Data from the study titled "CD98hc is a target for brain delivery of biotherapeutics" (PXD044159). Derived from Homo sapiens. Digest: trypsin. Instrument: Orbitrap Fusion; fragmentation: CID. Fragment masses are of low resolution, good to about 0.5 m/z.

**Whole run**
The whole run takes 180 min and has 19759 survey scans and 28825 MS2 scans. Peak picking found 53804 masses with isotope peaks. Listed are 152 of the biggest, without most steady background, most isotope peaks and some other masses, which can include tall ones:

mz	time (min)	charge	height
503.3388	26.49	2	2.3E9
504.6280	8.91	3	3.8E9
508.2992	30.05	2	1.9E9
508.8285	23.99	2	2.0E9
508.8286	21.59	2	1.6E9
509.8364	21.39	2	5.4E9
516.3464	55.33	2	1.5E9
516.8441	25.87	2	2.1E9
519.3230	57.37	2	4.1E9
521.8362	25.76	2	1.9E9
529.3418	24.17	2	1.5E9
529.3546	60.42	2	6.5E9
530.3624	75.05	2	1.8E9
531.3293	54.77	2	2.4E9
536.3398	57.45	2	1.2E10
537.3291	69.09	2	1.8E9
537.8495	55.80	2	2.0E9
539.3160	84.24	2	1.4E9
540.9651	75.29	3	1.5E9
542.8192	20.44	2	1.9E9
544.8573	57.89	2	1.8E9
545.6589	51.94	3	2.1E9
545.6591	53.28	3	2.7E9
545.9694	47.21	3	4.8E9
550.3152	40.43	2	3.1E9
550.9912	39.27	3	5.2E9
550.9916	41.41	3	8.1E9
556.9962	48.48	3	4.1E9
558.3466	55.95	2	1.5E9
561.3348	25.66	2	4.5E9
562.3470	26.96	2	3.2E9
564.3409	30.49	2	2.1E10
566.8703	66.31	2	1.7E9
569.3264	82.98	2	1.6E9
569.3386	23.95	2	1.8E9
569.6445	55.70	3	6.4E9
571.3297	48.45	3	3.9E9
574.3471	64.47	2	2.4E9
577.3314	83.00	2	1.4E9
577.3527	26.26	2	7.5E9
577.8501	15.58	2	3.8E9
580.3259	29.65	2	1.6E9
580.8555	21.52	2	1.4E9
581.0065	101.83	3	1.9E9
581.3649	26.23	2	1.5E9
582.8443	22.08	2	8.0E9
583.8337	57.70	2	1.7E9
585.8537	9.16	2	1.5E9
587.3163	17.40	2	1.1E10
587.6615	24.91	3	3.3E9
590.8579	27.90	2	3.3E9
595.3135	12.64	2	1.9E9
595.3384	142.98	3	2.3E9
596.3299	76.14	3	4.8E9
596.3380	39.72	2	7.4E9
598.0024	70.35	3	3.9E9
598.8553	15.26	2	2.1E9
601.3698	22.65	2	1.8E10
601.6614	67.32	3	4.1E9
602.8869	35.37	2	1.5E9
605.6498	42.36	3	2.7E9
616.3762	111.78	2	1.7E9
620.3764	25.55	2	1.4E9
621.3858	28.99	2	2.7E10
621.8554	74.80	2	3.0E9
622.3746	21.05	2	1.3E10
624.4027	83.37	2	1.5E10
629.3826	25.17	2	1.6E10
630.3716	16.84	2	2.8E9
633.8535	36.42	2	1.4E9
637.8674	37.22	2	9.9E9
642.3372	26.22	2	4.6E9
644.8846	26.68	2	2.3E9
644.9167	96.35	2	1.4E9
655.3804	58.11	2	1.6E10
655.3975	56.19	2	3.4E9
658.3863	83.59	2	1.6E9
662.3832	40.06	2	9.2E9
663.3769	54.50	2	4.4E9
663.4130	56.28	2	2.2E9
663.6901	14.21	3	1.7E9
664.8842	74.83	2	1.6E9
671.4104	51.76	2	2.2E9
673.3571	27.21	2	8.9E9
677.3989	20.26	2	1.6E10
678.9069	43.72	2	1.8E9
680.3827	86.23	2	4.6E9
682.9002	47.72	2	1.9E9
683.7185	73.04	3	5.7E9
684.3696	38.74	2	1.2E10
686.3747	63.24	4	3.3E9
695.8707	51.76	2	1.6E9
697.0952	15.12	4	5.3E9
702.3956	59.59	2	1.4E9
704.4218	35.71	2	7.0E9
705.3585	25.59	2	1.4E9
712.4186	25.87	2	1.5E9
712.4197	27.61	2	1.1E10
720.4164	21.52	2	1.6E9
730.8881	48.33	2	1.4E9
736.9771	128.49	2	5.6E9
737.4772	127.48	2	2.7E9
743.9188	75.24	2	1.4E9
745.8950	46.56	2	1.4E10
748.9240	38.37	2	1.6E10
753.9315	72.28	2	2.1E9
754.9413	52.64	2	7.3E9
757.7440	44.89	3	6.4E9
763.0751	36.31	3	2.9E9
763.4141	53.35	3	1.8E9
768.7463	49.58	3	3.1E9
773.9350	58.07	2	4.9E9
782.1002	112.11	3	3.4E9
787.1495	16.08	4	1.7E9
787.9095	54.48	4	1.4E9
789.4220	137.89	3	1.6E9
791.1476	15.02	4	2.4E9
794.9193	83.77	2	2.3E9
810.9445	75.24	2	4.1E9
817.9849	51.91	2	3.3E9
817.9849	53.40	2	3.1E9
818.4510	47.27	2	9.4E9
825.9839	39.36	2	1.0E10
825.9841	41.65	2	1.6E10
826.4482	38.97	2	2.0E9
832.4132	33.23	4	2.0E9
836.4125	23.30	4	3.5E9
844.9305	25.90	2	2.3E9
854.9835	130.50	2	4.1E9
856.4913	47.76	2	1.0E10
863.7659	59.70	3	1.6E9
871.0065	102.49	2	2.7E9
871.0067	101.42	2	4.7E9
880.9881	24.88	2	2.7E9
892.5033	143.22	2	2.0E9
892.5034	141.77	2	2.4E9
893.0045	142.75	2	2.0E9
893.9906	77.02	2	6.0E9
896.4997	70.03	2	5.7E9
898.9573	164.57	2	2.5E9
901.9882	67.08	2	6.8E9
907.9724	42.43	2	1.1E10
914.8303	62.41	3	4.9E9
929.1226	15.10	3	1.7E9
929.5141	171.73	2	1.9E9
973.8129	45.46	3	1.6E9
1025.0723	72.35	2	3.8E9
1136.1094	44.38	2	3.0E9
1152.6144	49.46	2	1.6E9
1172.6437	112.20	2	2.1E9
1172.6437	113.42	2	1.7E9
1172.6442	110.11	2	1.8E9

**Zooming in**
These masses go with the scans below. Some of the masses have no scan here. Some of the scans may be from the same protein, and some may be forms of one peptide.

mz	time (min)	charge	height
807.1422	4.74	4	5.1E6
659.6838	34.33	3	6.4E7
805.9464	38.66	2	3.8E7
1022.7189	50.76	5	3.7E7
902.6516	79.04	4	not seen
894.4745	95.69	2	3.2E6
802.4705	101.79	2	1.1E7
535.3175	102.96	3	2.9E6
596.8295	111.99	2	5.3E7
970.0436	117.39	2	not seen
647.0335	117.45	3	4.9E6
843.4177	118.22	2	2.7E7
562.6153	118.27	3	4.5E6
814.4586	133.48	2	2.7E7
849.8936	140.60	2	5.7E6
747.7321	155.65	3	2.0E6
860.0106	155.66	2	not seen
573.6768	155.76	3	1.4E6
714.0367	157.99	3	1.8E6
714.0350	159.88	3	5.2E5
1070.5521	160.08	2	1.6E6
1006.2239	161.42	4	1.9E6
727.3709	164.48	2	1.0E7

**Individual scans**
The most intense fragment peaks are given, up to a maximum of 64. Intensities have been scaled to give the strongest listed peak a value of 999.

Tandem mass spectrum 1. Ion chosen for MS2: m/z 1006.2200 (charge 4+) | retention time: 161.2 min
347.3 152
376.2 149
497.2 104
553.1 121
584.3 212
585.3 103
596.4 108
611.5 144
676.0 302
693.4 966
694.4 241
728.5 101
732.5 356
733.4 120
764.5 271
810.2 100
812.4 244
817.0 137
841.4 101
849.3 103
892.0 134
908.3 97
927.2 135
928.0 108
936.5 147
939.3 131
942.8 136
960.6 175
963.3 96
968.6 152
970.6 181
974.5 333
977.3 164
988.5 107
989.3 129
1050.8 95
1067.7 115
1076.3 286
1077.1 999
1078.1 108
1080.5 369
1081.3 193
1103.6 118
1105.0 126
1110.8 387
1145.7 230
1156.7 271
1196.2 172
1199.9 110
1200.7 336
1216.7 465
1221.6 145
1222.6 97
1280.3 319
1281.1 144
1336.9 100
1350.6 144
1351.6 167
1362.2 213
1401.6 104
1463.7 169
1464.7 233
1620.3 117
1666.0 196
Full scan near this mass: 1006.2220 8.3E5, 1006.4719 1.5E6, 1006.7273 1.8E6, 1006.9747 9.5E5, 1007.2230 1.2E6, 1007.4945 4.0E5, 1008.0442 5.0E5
Peak identities: 376.2 = y1; 596.4 = y3; 693.4 = y4; 347.3 = y4^2; 764.5 = y5; 817.0 = y12^2; 1156.7 = y18^2; 1199.9 = y19^2; 1280.3 = y20^2; 1336.9 = y21^2; 1401.6 = y22^2; 497.2 = b3; 584.3 = b4; 849.3 = b7; 936.5 = b8; 1221.6 = b10; 1350.6 = b11; 676.0 = b11^2; 1463.7 = b12; 732.5 = b12^2; 585.3 = b4 iso1; 694.4 = y4 iso1; 1222.6 = b10 iso1
Candidate: [TMT6plex]-PGLSPPASWVEIC[Carbamidomethyl]SC[Carbamidomethyl]PTGYTGQFC[Carbamidomethyl]ESC[Carbamidomethyl]APGYK[TMT6plex]
ID confidence: near certain

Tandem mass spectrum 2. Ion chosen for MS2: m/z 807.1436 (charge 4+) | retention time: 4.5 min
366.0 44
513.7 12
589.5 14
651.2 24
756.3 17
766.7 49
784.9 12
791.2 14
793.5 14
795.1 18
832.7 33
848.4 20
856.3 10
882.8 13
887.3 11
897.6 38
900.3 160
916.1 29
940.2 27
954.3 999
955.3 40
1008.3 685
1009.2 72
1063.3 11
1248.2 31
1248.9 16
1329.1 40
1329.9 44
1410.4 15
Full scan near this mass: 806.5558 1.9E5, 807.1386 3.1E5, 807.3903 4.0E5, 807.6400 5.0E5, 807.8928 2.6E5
Peak identities: no ion series assigned
Candidate: unassigned

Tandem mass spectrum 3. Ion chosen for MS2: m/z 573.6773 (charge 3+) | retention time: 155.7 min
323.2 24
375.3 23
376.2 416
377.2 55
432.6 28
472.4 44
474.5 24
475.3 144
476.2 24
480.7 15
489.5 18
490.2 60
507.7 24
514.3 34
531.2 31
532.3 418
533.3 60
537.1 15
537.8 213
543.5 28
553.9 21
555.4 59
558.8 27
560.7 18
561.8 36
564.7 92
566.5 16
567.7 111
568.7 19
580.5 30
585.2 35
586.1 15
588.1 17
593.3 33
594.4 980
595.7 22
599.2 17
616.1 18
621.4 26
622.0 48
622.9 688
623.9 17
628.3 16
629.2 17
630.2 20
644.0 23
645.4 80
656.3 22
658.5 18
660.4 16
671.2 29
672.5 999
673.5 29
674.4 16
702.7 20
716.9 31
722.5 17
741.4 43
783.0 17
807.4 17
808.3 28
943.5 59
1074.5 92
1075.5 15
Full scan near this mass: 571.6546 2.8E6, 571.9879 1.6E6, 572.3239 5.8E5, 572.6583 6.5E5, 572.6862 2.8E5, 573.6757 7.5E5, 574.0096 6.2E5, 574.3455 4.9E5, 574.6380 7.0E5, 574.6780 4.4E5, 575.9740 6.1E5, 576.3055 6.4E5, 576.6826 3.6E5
Peak identities: 376.2 = y1; 475.3 = y2; 532.3 = y3; 645.4 = y4; 323.2 = y4^2; 656.3 = b4; 943.5 = b7; 472.4 = b7^2; 1074.5 = b8; 537.8 = b8^2; 594.4 = b9^2; 622.9 = b10^2; 672.5 = b11^2; 514.3 = y3-H2O; 567.7 = prec-H2O^3; 377.2 = y1 iso1; 476.2 = y2 iso1; 533.3 = y3 iso1; 1075.5 = b8 iso1
Candidate: [TMT6plex]-LLAETADMIGVK[TMT6plex]
ID confidence: near certain

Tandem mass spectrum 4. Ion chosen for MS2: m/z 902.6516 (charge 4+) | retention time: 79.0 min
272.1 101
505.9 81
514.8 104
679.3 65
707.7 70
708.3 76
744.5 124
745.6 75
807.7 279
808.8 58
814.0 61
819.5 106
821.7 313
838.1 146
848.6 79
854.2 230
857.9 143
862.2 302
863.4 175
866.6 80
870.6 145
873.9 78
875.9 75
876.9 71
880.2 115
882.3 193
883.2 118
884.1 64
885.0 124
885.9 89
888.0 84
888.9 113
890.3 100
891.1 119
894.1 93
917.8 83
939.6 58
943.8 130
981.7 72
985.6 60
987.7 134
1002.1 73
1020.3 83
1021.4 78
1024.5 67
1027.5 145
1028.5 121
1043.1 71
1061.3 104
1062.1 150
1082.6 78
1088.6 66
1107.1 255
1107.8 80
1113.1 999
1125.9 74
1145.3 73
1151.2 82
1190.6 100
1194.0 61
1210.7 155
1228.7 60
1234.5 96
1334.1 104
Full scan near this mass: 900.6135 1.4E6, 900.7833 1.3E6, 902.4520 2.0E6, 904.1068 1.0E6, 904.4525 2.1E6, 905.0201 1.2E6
Peak identities: 272.1 = y2; 1020.3 = y9; 862.2 = y15^2; 1125.9 = y20^2; 1190.6 = y21^2; 1334.1 = y24^2; 514.8 = b7^2; 1228.7 = b9; 679.3 = b10^2; 987.7 = b25^3; 1113.1 = b28^3; 1088.6 = y19-H2O^2; 807.7 = b19^3 or b13-H2O^2; 1210.7 = b19^2 or b9-H2O
Candidate: [TMT6plex]-C[Carbamidomethyl]LPGFHSLSEGGC[Carbamidomethyl]RPC[Carbamidomethyl]TC[Carbamidomethyl]NPAGSLDTC[Carbamidomethyl]DPR
ID confidence: near certain

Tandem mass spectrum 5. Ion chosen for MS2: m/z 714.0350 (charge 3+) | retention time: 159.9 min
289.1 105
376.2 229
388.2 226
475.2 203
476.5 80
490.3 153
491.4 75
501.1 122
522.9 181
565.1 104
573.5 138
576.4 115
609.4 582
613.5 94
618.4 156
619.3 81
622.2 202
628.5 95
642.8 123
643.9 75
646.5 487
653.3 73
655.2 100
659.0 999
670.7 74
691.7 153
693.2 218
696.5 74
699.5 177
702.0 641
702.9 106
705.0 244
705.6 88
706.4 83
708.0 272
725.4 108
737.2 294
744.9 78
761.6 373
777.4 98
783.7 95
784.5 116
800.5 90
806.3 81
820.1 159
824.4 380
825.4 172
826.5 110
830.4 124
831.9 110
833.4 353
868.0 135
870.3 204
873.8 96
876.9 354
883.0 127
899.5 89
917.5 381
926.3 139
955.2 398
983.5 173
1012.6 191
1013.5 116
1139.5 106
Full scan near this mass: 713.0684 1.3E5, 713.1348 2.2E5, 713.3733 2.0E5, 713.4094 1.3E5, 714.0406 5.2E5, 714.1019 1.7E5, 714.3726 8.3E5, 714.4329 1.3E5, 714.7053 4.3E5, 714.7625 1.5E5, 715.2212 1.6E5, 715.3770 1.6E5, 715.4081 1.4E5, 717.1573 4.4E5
Peak identities: 289.1 = y3; 388.2 = y4; 475.2 = y5; 622.2 = y6; 737.2 = y7; 824.4 = y8; 609.4 = b8^2; 659.0 = b9^2; 702.0 = b10^2; 833.4 = b12^2; 876.9 = b13^2; 926.3 = b14^2; 955.2 = b15^2; 868.0 = b13-H2O^2; 917.5 = b14-H2O^2; 983.5 = b6 or b16^2; 708.0 = prec-H2O^3; 825.4 = y8 iso1
Candidate: [TMT6plex]-VLQSYYYAVSDFSVGGR
ID confidence: very likely

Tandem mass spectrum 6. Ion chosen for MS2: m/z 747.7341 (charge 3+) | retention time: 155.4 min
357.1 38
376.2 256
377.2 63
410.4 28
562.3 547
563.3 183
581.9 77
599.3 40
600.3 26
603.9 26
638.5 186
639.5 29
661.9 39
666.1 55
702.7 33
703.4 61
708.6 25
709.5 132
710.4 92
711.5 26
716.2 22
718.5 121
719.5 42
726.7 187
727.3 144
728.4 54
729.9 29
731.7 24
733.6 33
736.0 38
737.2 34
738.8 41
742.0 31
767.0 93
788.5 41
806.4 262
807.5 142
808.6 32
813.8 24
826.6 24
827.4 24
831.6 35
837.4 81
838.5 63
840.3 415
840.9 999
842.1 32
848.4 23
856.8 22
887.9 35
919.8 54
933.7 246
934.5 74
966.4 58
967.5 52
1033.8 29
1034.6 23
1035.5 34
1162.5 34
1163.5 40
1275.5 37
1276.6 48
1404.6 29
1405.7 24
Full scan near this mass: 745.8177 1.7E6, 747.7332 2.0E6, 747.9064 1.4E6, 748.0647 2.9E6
Peak identities: 376.2 = y1; 562.3 = y2; 837.4 = y4; 966.4 = y5; 718.5 = y9^2; 806.4 = b5; 1162.5 = b8; 581.9 = b8^2; 638.5 = b9^2; 1404.6 = b10; 767.0 = b11^2; 840.3 = b12^2; 933.7 = b13^2; 709.5 = y3 or y9-H2O^2; 377.2 = y1 iso1; 563.3 = y2 iso1; 807.5 = b5 iso1; 1405.7 = b10 iso1
Candidate: [TMT6plex]-VQEGYPMQIEQFWK[TMT6plex]
ID confidence: near certain

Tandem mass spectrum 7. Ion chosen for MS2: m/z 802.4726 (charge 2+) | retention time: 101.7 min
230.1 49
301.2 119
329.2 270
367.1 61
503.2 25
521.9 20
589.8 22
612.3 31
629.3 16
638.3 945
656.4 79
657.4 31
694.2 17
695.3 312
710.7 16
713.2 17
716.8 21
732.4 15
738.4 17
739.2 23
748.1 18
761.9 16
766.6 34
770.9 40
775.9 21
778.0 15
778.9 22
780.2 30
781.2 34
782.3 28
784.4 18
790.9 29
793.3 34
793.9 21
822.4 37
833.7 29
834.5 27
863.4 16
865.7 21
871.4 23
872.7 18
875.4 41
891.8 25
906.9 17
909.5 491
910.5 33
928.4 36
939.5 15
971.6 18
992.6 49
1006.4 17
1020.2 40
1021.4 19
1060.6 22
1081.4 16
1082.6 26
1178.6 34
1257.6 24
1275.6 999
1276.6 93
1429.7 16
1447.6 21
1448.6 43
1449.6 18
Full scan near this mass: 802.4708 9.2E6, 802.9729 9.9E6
Peak identities: 612.3 = y5; 822.4 = y7; 909.5 = y8; 1178.6 = y11; 589.8 = y11^2; 1275.6 = y12; 638.3 = y12^2; 329.2 = b1; 695.3 = b5; 782.3 = b6; 992.6 = b8; 1257.6 = y12-H2O; 301.2 = a1; 910.5 = y8 iso1; 1276.6 = y12 iso1
Candidate: [TMT6plex]-VPPGDSPLPVQLR
ID confidence: near certain

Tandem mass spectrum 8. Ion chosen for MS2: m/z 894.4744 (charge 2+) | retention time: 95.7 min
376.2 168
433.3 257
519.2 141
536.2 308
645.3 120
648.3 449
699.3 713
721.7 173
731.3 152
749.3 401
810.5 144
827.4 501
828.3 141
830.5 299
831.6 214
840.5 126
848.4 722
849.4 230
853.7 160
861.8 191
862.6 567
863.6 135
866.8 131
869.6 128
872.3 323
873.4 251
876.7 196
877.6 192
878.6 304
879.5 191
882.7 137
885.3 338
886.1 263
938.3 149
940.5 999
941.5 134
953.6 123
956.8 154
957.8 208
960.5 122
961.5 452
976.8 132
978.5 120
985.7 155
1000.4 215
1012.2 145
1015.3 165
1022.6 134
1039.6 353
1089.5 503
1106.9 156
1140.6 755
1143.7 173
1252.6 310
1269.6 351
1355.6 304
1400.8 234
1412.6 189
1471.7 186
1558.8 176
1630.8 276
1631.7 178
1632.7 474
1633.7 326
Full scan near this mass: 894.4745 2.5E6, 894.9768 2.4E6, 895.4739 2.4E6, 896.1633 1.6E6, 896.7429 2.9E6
Peak identities: 376.2 = y1; 536.2 = y2; 699.3 = y3; 827.4 = y4; 940.5 = y5; 1039.6 = y6; 1140.6 = y7; 1269.6 = y8; 1400.8 = y9; 1471.7 = y10; 519.2 = b3; 648.3 = b4; 749.3 = b5; 848.4 = b6; 961.5 = b7; 1089.5 = b8; 1252.6 = b9; 1412.6 = b10; 810.5 = y4-NH3; 731.3 = b5-H2O; 830.5 = b6-H2O; 885.3 = prec-H2O^2; 828.3 = y4 iso1; 849.4 = b6 iso1; 941.5 = y5 iso1
Candidate: [TMT6plex]-SAMETVLQYC[Carbamidomethyl]K[TMT6plex]
ID confidence: near certain

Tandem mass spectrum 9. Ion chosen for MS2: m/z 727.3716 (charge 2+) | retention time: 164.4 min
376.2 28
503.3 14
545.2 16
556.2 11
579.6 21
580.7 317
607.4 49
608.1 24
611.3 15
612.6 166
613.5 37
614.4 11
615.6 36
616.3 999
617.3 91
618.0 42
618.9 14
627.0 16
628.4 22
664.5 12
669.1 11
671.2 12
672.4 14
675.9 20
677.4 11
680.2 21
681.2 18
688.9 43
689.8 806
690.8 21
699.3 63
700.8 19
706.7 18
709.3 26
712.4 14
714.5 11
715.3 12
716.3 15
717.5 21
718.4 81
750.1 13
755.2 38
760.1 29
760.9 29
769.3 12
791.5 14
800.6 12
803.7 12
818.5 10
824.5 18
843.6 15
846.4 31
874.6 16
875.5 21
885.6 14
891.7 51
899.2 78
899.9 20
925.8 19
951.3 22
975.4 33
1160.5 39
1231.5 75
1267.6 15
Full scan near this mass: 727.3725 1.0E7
Peak identities: 608.1 = y6; 755.2 = y7; 951.3 = y9; 699.3 = b4; 846.4 = b5; 975.4 = b6; 1160.5 = b8; 1231.5 = b9; 718.4 = prec-H2O^2
Candidate: [TMT6plex]-C[Carbamidomethyl]LPVFENAAFG
ID confidence: very likely

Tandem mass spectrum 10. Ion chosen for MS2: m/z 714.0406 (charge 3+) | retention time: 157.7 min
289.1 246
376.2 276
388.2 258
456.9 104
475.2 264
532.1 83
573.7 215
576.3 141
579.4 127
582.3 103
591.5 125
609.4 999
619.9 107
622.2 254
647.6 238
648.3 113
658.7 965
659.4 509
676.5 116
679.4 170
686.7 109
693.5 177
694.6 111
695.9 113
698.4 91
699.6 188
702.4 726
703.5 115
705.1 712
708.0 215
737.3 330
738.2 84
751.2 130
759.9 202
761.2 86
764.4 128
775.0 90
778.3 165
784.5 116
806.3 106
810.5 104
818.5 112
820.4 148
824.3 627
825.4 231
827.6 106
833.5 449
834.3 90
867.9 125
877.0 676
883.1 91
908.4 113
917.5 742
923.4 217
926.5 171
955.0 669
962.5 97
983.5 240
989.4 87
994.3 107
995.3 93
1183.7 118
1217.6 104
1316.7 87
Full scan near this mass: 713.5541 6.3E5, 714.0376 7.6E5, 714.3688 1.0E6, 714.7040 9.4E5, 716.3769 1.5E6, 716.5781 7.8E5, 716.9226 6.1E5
Same precursor as scan 5, but 2 min earlier. The peaks in common include that scan's b14^2, b15^2, y3, y4, y5, y6, y7 and y8.
Peak identities: 289.1 = y3; 388.2 = y4; 475.2 = y5; 622.2 = y6; 737.3 = y7; 824.3 = y8; 923.4 = y9; 994.3 = y10; 579.4 = y11^2; 820.4 = b5; 983.5 = b6; 1217.6 = b8; 609.4 = b8^2; 1316.7 = b9; 658.7 = b9^2; 702.4 = b10^2; 759.9 = b11^2; 833.5 = b12^2; 877.0 = b13^2; 926.5 = b14^2; 955.0 = b15^2; 806.3 = y8-H2O; 693.5 = b10-H2O^2; 867.9 = b13-H2O^2; 917.5 = b14-H2O^2; 708.0 = prec-H2O^3; 738.2 = y7 iso1; 825.4 = y8 iso1
Candidate: [TMT6plex]-VLQSYYYAVSDFSVGGR
ID confidence: very likely

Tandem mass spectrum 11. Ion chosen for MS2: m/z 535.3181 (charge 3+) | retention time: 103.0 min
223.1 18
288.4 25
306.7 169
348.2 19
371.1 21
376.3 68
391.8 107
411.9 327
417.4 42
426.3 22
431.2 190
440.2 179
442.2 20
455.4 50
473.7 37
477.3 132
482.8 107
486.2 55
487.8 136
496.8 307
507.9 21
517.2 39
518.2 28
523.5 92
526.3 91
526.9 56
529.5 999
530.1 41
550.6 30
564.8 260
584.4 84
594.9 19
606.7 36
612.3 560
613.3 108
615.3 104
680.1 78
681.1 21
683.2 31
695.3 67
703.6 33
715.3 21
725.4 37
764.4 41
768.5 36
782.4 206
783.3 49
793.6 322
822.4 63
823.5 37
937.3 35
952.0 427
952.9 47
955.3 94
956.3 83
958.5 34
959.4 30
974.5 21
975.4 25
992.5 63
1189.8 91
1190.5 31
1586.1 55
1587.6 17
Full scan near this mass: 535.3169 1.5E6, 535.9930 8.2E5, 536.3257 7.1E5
Same neutral mass as scan 7, in a different charge state. The peaks in common include that scan's b5, b6, b8, y5 and y7.
Peak identities: 612.3 = y5; 306.7 = y5^2; 725.4 = y6; 822.4 = y7; 411.9 = y7^2; 455.4 = y8^2; 426.3 = b2; 523.5 = b3; 695.3 = b5; 782.4 = b6; 391.8 = b6^2; 440.2 = b7^2; 992.5 = b8; 496.8 = b8^2; 715.3 = b12^2; 764.4 = b6-H2O; 431.2 = b7-H2O^2; 974.5 = b8-H2O; 487.8 = b8-H2O^2; 529.5 = prec-H2O^3; 613.3 = y5 iso1; 783.3 = b6 iso1; 823.5 = y7 iso1
Candidate: [TMT6plex]-VPPGDSPLPVQLR
ID confidence: near certain

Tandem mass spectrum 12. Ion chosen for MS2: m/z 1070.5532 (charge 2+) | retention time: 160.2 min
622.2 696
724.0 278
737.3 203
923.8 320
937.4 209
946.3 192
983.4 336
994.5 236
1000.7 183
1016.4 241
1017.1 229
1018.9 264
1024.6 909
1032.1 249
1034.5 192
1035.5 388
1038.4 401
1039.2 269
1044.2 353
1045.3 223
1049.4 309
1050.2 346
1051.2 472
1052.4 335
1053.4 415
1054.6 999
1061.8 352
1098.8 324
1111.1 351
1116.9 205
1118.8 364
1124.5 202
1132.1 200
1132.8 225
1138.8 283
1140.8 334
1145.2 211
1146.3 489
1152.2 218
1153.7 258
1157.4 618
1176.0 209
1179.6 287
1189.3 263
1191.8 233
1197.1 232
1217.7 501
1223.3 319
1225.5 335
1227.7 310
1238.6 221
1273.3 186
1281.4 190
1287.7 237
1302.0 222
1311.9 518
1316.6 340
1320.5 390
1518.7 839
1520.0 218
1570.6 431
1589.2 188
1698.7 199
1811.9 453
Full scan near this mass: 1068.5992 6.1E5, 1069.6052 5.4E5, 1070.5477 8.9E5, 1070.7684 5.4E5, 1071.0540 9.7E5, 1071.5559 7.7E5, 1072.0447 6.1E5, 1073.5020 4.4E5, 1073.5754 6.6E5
Same neutral mass as scan 10, at another charge, but 2 min later. Shared peaks include that scan's b6, b9, y6, y7 and y10.
Peak identities: 622.2 = y6; 737.3 = y7; 994.5 = y10; 1157.4 = y11; 1320.5 = y12; 1570.6 = y14; 1698.7 = y15; 1811.9 = y16; 983.4 = b6; 1316.6 = b9; 1518.7 = b11; 1061.8 = prec-H2O^2
Candidate: [TMT6plex]-VLQSYYYAVSDFSVGGR
ID confidence: near certain

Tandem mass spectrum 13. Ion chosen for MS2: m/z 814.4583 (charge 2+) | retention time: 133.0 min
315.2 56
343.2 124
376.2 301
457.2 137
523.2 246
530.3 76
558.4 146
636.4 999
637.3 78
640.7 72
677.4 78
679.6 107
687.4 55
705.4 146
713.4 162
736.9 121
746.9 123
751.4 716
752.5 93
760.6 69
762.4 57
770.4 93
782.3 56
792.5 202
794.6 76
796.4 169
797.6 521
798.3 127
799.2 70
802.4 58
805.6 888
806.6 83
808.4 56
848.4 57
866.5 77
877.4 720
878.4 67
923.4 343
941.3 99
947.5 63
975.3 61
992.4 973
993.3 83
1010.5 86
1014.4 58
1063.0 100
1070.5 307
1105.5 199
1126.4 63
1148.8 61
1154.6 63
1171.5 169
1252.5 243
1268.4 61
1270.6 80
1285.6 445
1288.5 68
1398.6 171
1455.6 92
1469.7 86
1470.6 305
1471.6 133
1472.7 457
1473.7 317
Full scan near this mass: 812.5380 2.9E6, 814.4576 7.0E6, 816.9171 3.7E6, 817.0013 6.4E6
Peak identities: 376.2 = y1; 523.2 = y2; 636.4 = y3; 751.4 = y4; 866.5 = y5; 923.4 = y6; 1070.5 = y7; 1171.5 = y8; 1285.6 = y9; 343.2 = b1; 457.2 = b2; 558.4 = b3; 705.4 = b4; 762.4 = b5; 877.4 = b6; 992.4 = b7; 1105.5 = b8; 1252.5 = b9; 848.4 = y5-H2O; 1154.6 = y8-NH3; 687.4 = b4-H2O; 975.3 = b7-NH3; 315.2 = a1; 530.3 = a3; 677.4 = a4; 805.6 = prec-H2O^2; 637.3 = y3 iso1; 752.5 = y4 iso1; 878.4 = b6 iso1; 993.3 = b7 iso1
Candidate: [TMT6plex]-LNTFGDDIFK[TMT6plex]
ID confidence: near certain

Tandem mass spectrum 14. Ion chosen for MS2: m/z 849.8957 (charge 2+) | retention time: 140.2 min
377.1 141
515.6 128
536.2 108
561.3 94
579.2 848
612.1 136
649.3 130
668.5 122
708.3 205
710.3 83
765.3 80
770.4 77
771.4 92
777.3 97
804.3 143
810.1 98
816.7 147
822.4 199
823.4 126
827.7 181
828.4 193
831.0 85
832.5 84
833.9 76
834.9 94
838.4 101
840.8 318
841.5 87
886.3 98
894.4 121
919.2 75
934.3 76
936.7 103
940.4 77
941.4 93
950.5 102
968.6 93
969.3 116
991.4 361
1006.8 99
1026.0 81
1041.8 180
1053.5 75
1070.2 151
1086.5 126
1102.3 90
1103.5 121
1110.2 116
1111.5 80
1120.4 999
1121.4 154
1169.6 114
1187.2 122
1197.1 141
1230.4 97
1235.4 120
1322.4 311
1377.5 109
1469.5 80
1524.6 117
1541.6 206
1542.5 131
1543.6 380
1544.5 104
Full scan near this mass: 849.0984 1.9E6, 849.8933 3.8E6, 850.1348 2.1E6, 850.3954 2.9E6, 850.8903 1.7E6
Peak identities: 934.3 = y7; 991.4 = y8; 1120.4 = y9; 1235.4 = y10; 1322.4 = y11; 377.1 = b1; 579.2 = b3; 708.3 = b4; 765.3 = b5; 822.4 = b6; 969.3 = b7; 1230.4 = b9; 1377.5 = b10; 1524.6 = b11; 561.3 = b3-H2O; 804.3 = b6-H2O; 1053.5 = b8-NH3; 941.4 = a7; 840.8 = prec-H2O^2; 823.4 = b6 iso1; 1121.4 = y9 iso1
Candidate: [TMT6plex]-FSDEGGFTC[Carbamidomethyl]FFR
ID confidence: near certain

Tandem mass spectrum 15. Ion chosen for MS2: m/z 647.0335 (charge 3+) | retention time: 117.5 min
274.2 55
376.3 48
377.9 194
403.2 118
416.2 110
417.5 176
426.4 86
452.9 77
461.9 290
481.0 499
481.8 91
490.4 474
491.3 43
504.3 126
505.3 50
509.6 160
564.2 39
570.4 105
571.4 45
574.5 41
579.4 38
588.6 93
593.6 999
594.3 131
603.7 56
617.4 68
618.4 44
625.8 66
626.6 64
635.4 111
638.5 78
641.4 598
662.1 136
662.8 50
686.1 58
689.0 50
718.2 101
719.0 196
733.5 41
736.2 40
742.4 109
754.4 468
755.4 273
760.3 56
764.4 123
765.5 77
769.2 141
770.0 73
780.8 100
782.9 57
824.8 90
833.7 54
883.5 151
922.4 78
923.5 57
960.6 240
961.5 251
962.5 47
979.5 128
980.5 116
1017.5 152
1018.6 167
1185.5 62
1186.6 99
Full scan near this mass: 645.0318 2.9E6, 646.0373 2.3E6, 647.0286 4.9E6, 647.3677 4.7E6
Peak identities: 274.2 = y2; 403.2 = y3; 504.3 = y4; 617.4 = y5; 764.4 = y6; 960.6 = y8; 481.0 = y8^2; 1017.5 = y9; 509.6 = y9^2; 1185.5 = y11; 593.6 = y11^2; 416.2 = b2; 570.4 = b4; 754.4 = b6; 377.9 = b6^2; 426.4 = b7^2; 922.4 = b8; 461.9 = b8^2; 979.5 = b9; 490.4 = b9^2; 588.6 = b11^2; 662.1 = b12^2; 769.2 = b14^2; 452.9 = b8-H2O^2; 961.5 = b9-H2O; 579.4 = b11-H2O^2; 641.4 = prec-H2O^3; 505.3 = y4 iso1; 571.4 = b4 iso1; 755.4 = b6 iso1; 765.5 = y6 iso1; 923.5 = b8 iso1; 962.5 = b9-H2O iso1
Candidate: [TMT6plex]-VSPGPSPAGPVFLTEVR
ID confidence: near certain

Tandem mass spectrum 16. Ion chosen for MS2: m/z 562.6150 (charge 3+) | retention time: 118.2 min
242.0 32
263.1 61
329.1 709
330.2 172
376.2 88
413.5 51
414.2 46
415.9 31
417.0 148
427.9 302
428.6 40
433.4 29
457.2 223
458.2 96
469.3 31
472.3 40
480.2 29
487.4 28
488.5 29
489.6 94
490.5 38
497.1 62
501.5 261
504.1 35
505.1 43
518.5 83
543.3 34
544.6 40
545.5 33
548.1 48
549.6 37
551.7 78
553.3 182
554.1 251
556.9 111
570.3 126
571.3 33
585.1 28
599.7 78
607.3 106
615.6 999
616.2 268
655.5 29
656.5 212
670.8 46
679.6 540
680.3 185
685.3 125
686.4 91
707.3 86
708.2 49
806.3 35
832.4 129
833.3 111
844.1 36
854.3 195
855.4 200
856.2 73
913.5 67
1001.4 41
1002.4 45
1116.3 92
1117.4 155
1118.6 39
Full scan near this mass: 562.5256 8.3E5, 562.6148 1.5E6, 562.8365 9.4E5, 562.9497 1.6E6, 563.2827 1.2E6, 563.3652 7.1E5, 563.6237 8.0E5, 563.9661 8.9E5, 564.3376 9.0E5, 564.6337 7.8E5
Peak identities: 329.1 = y3; 457.2 = y4; 570.3 = y5; 685.3 = y6; 832.4 = y7; 417.0 = y7^2; 553.3 = b2; 707.3 = b4; 854.3 = b5; 427.9 = b5^2; 1001.4 = b6; 501.5 = b6^2; 1116.3 = b7; 615.6 = b8^2; 679.6 = b9^2; 556.9 = prec-H2O^3; 571.3 = y5 iso1; 708.2 = b4 iso1
Candidate: [TMT6plex]-C[Carbamidomethyl]YPGFFDLQPGR
ID confidence: near certain

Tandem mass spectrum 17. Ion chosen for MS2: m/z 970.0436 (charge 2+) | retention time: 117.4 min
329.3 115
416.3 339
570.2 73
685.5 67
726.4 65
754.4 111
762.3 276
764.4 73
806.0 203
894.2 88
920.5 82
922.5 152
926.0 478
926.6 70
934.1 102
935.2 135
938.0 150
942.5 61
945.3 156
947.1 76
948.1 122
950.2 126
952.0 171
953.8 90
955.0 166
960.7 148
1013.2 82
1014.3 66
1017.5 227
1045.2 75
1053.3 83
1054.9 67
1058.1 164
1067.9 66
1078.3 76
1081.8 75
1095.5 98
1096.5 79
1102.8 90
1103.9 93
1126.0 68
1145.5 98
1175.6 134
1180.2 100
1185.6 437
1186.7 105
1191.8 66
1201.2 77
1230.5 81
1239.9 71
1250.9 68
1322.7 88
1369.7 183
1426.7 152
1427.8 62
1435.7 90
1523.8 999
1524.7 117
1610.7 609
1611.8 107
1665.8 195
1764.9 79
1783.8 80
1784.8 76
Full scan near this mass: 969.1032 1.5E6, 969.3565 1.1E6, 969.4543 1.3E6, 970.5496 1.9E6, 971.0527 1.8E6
The same neutral mass as scan 15, in a different charge state and at about the same time. The peaks in common include scan 15's b2, b4, b6, b8, y6, y9 and y11.
Peak identities: 764.4 = y6; 1017.5 = y9; 1185.6 = y11; 1369.7 = y13; 685.5 = y13^2; 1426.7 = y14; 1523.8 = y15; 762.3 = y15^2; 1610.7 = y16; 806.0 = y16^2; 329.3 = b1; 416.3 = b2; 570.2 = b4; 754.4 = b6; 922.5 = b8; 1175.6 = b11; 1322.7 = b12; 1435.7 = b13; 1665.8 = b15; 1764.9 = b16; 942.5 = y8-H2O; 726.4 = a6; 1186.7 = y11 iso1; 1427.8 = y14 iso1; 1524.7 = y15 iso1; 1611.8 = y16 iso1
Candidate: [TMT6plex]-VSPGPSPAGPVFLTEVR
ID confidence: near certain

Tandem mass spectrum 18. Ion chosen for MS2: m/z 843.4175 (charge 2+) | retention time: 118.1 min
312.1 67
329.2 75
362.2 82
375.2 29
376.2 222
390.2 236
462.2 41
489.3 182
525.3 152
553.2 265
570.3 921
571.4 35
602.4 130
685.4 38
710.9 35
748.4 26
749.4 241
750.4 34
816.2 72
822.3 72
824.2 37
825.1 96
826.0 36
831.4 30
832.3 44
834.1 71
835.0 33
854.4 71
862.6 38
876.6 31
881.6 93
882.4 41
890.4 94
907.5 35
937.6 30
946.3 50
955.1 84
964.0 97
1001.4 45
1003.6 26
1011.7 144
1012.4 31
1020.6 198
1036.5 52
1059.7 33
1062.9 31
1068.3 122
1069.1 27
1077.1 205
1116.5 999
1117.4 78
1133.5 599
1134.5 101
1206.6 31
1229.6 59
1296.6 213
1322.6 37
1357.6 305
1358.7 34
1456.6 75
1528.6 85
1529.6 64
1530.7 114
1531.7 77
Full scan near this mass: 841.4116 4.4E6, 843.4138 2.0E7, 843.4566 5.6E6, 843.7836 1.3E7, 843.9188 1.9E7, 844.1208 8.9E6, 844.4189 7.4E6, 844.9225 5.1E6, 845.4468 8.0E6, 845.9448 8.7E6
Same neutral mass as scan 16, at another charge and at about the same time. Recurring here: scan 16's b2, b5, b6, b7, y3, y5, y6 and y7.
Peak identities: 329.2 = y3; 570.3 = y5; 685.4 = y6; 832.3 = y7; 1036.5 = y9; 1133.5 = y10; 1296.6 = y11; 390.2 = b1; 553.2 = b2; 854.4 = b5; 1001.4 = b6; 1116.5 = b7; 1229.6 = b8; 1357.6 = b9; 312.1 = y3-NH3; 362.2 = a1; 525.3 = a2; 571.4 = y5 iso1; 1117.4 = b7 iso1; 1134.5 = y10 iso1; 1358.7 = b9 iso1
Candidate: [TMT6plex]-C[Carbamidomethyl]YPGFFDLQPGR
ID confidence: near certain

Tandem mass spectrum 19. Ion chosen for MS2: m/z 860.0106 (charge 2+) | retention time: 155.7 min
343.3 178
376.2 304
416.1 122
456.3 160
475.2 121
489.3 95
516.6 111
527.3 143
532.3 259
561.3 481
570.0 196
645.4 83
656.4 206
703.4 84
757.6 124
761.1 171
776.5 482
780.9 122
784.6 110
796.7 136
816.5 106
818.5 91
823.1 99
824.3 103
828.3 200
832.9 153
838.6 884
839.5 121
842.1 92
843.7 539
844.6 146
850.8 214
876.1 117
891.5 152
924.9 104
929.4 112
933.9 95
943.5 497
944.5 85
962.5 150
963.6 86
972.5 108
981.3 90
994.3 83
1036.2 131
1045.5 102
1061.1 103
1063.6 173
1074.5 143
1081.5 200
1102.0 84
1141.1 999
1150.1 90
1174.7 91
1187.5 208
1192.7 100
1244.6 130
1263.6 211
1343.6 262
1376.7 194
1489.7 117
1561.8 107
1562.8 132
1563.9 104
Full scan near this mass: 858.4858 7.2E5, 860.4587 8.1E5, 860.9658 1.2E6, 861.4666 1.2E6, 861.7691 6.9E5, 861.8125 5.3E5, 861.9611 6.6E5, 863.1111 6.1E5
The same neutral mass as scan 3, at another charge and at about the same time. The peaks in common include scan 3's b4, b7, b8, y1, y2, y3 and y4.
Peak identities: 376.2 = y1; 475.2 = y2; 532.3 = y3; 645.4 = y4; 776.5 = y5; 891.5 = y6; 962.5 = y7; 1063.6 = y8; 1192.7 = y9; 1263.6 = y10; 1376.7 = y11; 343.3 = b1; 456.3 = b2; 527.3 = b3; 656.4 = b4; 943.5 = b7; 1074.5 = b8; 1187.5 = b9; 1244.6 = b10; 1343.6 = b11; 850.8 = prec-H2O^2; 963.6 = y7 iso1
Candidate: [TMT6plex]-LLAETADMIGVK[TMT6plex]
ID confidence: near certain

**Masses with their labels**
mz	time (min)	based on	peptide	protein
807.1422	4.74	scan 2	unassigned	-
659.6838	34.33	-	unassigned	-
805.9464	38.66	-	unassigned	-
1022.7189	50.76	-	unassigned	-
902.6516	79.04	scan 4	[TMT6plex]-C[Carbamidomethyl]LPGFHSLSEGGC[Carbamidomethyl]RPC[Carbamidomethyl]TC[Carbamidomethyl]NPAGSLDTC[Carbamidomethyl]DPR	LAMC3
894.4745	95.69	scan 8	[TMT6plex]-SAMETVLQYC[Carbamidomethyl]K[TMT6plex]	SVIL
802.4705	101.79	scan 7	[TMT6plex]-VPPGDSPLPVQLR	LAMC3
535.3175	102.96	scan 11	[TMT6plex]-VPPGDSPLPVQLR	LAMC3
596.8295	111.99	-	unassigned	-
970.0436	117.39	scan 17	[TMT6plex]-VSPGPSPAGPVFLTEVR	LAMC3
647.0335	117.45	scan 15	[TMT6plex]-VSPGPSPAGPVFLTEVR	LAMC3
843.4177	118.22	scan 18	[TMT6plex]-C[Carbamidomethyl]YPGFFDLQPGR	LAMC3
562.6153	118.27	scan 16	[TMT6plex]-C[Carbamidomethyl]YPGFFDLQPGR	LAMC3
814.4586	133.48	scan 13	[TMT6plex]-LNTFGDDIFK[TMT6plex]	LAMC3
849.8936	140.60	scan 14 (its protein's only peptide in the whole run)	[TMT6plex]-FSDEGGFTC[Carbamidomethyl]FFR	MOG (rests on one peptide)
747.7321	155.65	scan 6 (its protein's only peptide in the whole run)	[TMT6plex]-VQEGYPMQIEQFWK[TMT6plex]	MMP24 (rests on one peptide)
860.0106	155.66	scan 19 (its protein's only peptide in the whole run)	[TMT6plex]-LLAETADMIGVK[TMT6plex]	CABP1 (rests on one peptide)
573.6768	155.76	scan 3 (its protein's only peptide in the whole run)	[TMT6plex]-LLAETADMIGVK[TMT6plex]	CABP1 (rests on one peptide)
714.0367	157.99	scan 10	[TMT6plex]-VLQSYYYAVSDFSVGGR	LAMC3
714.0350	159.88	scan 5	[TMT6plex]-VLQSYYYAVSDFSVGGR	LAMC3
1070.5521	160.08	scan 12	[TMT6plex]-VLQSYYYAVSDFSVGGR	LAMC3
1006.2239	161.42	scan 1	[TMT6plex]-PGLSPPASWVEIC[Carbamidomethyl]SC[Carbamidomethyl]PTGYTGQFC[Carbamidomethyl]ESC[Carbamidomethyl]APGYK[TMT6plex]	LAMC3
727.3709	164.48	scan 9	[TMT6plex]-C[Carbamidomethyl]LPVFENAAFG	LAMC3

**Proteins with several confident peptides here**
- Scans 1, 4, 5, 7, 9, 10, 11, 12, 13, 15, 16, 17 and 18: 8 peptides of Laminin subunit gamma-3 (LAMC3, Q9Y6N6). These scans cover residues 35-45, 241-250, 254-270, 415-444, 564-576, 639-655, 661-692 and 901-912 of its 1575 residues.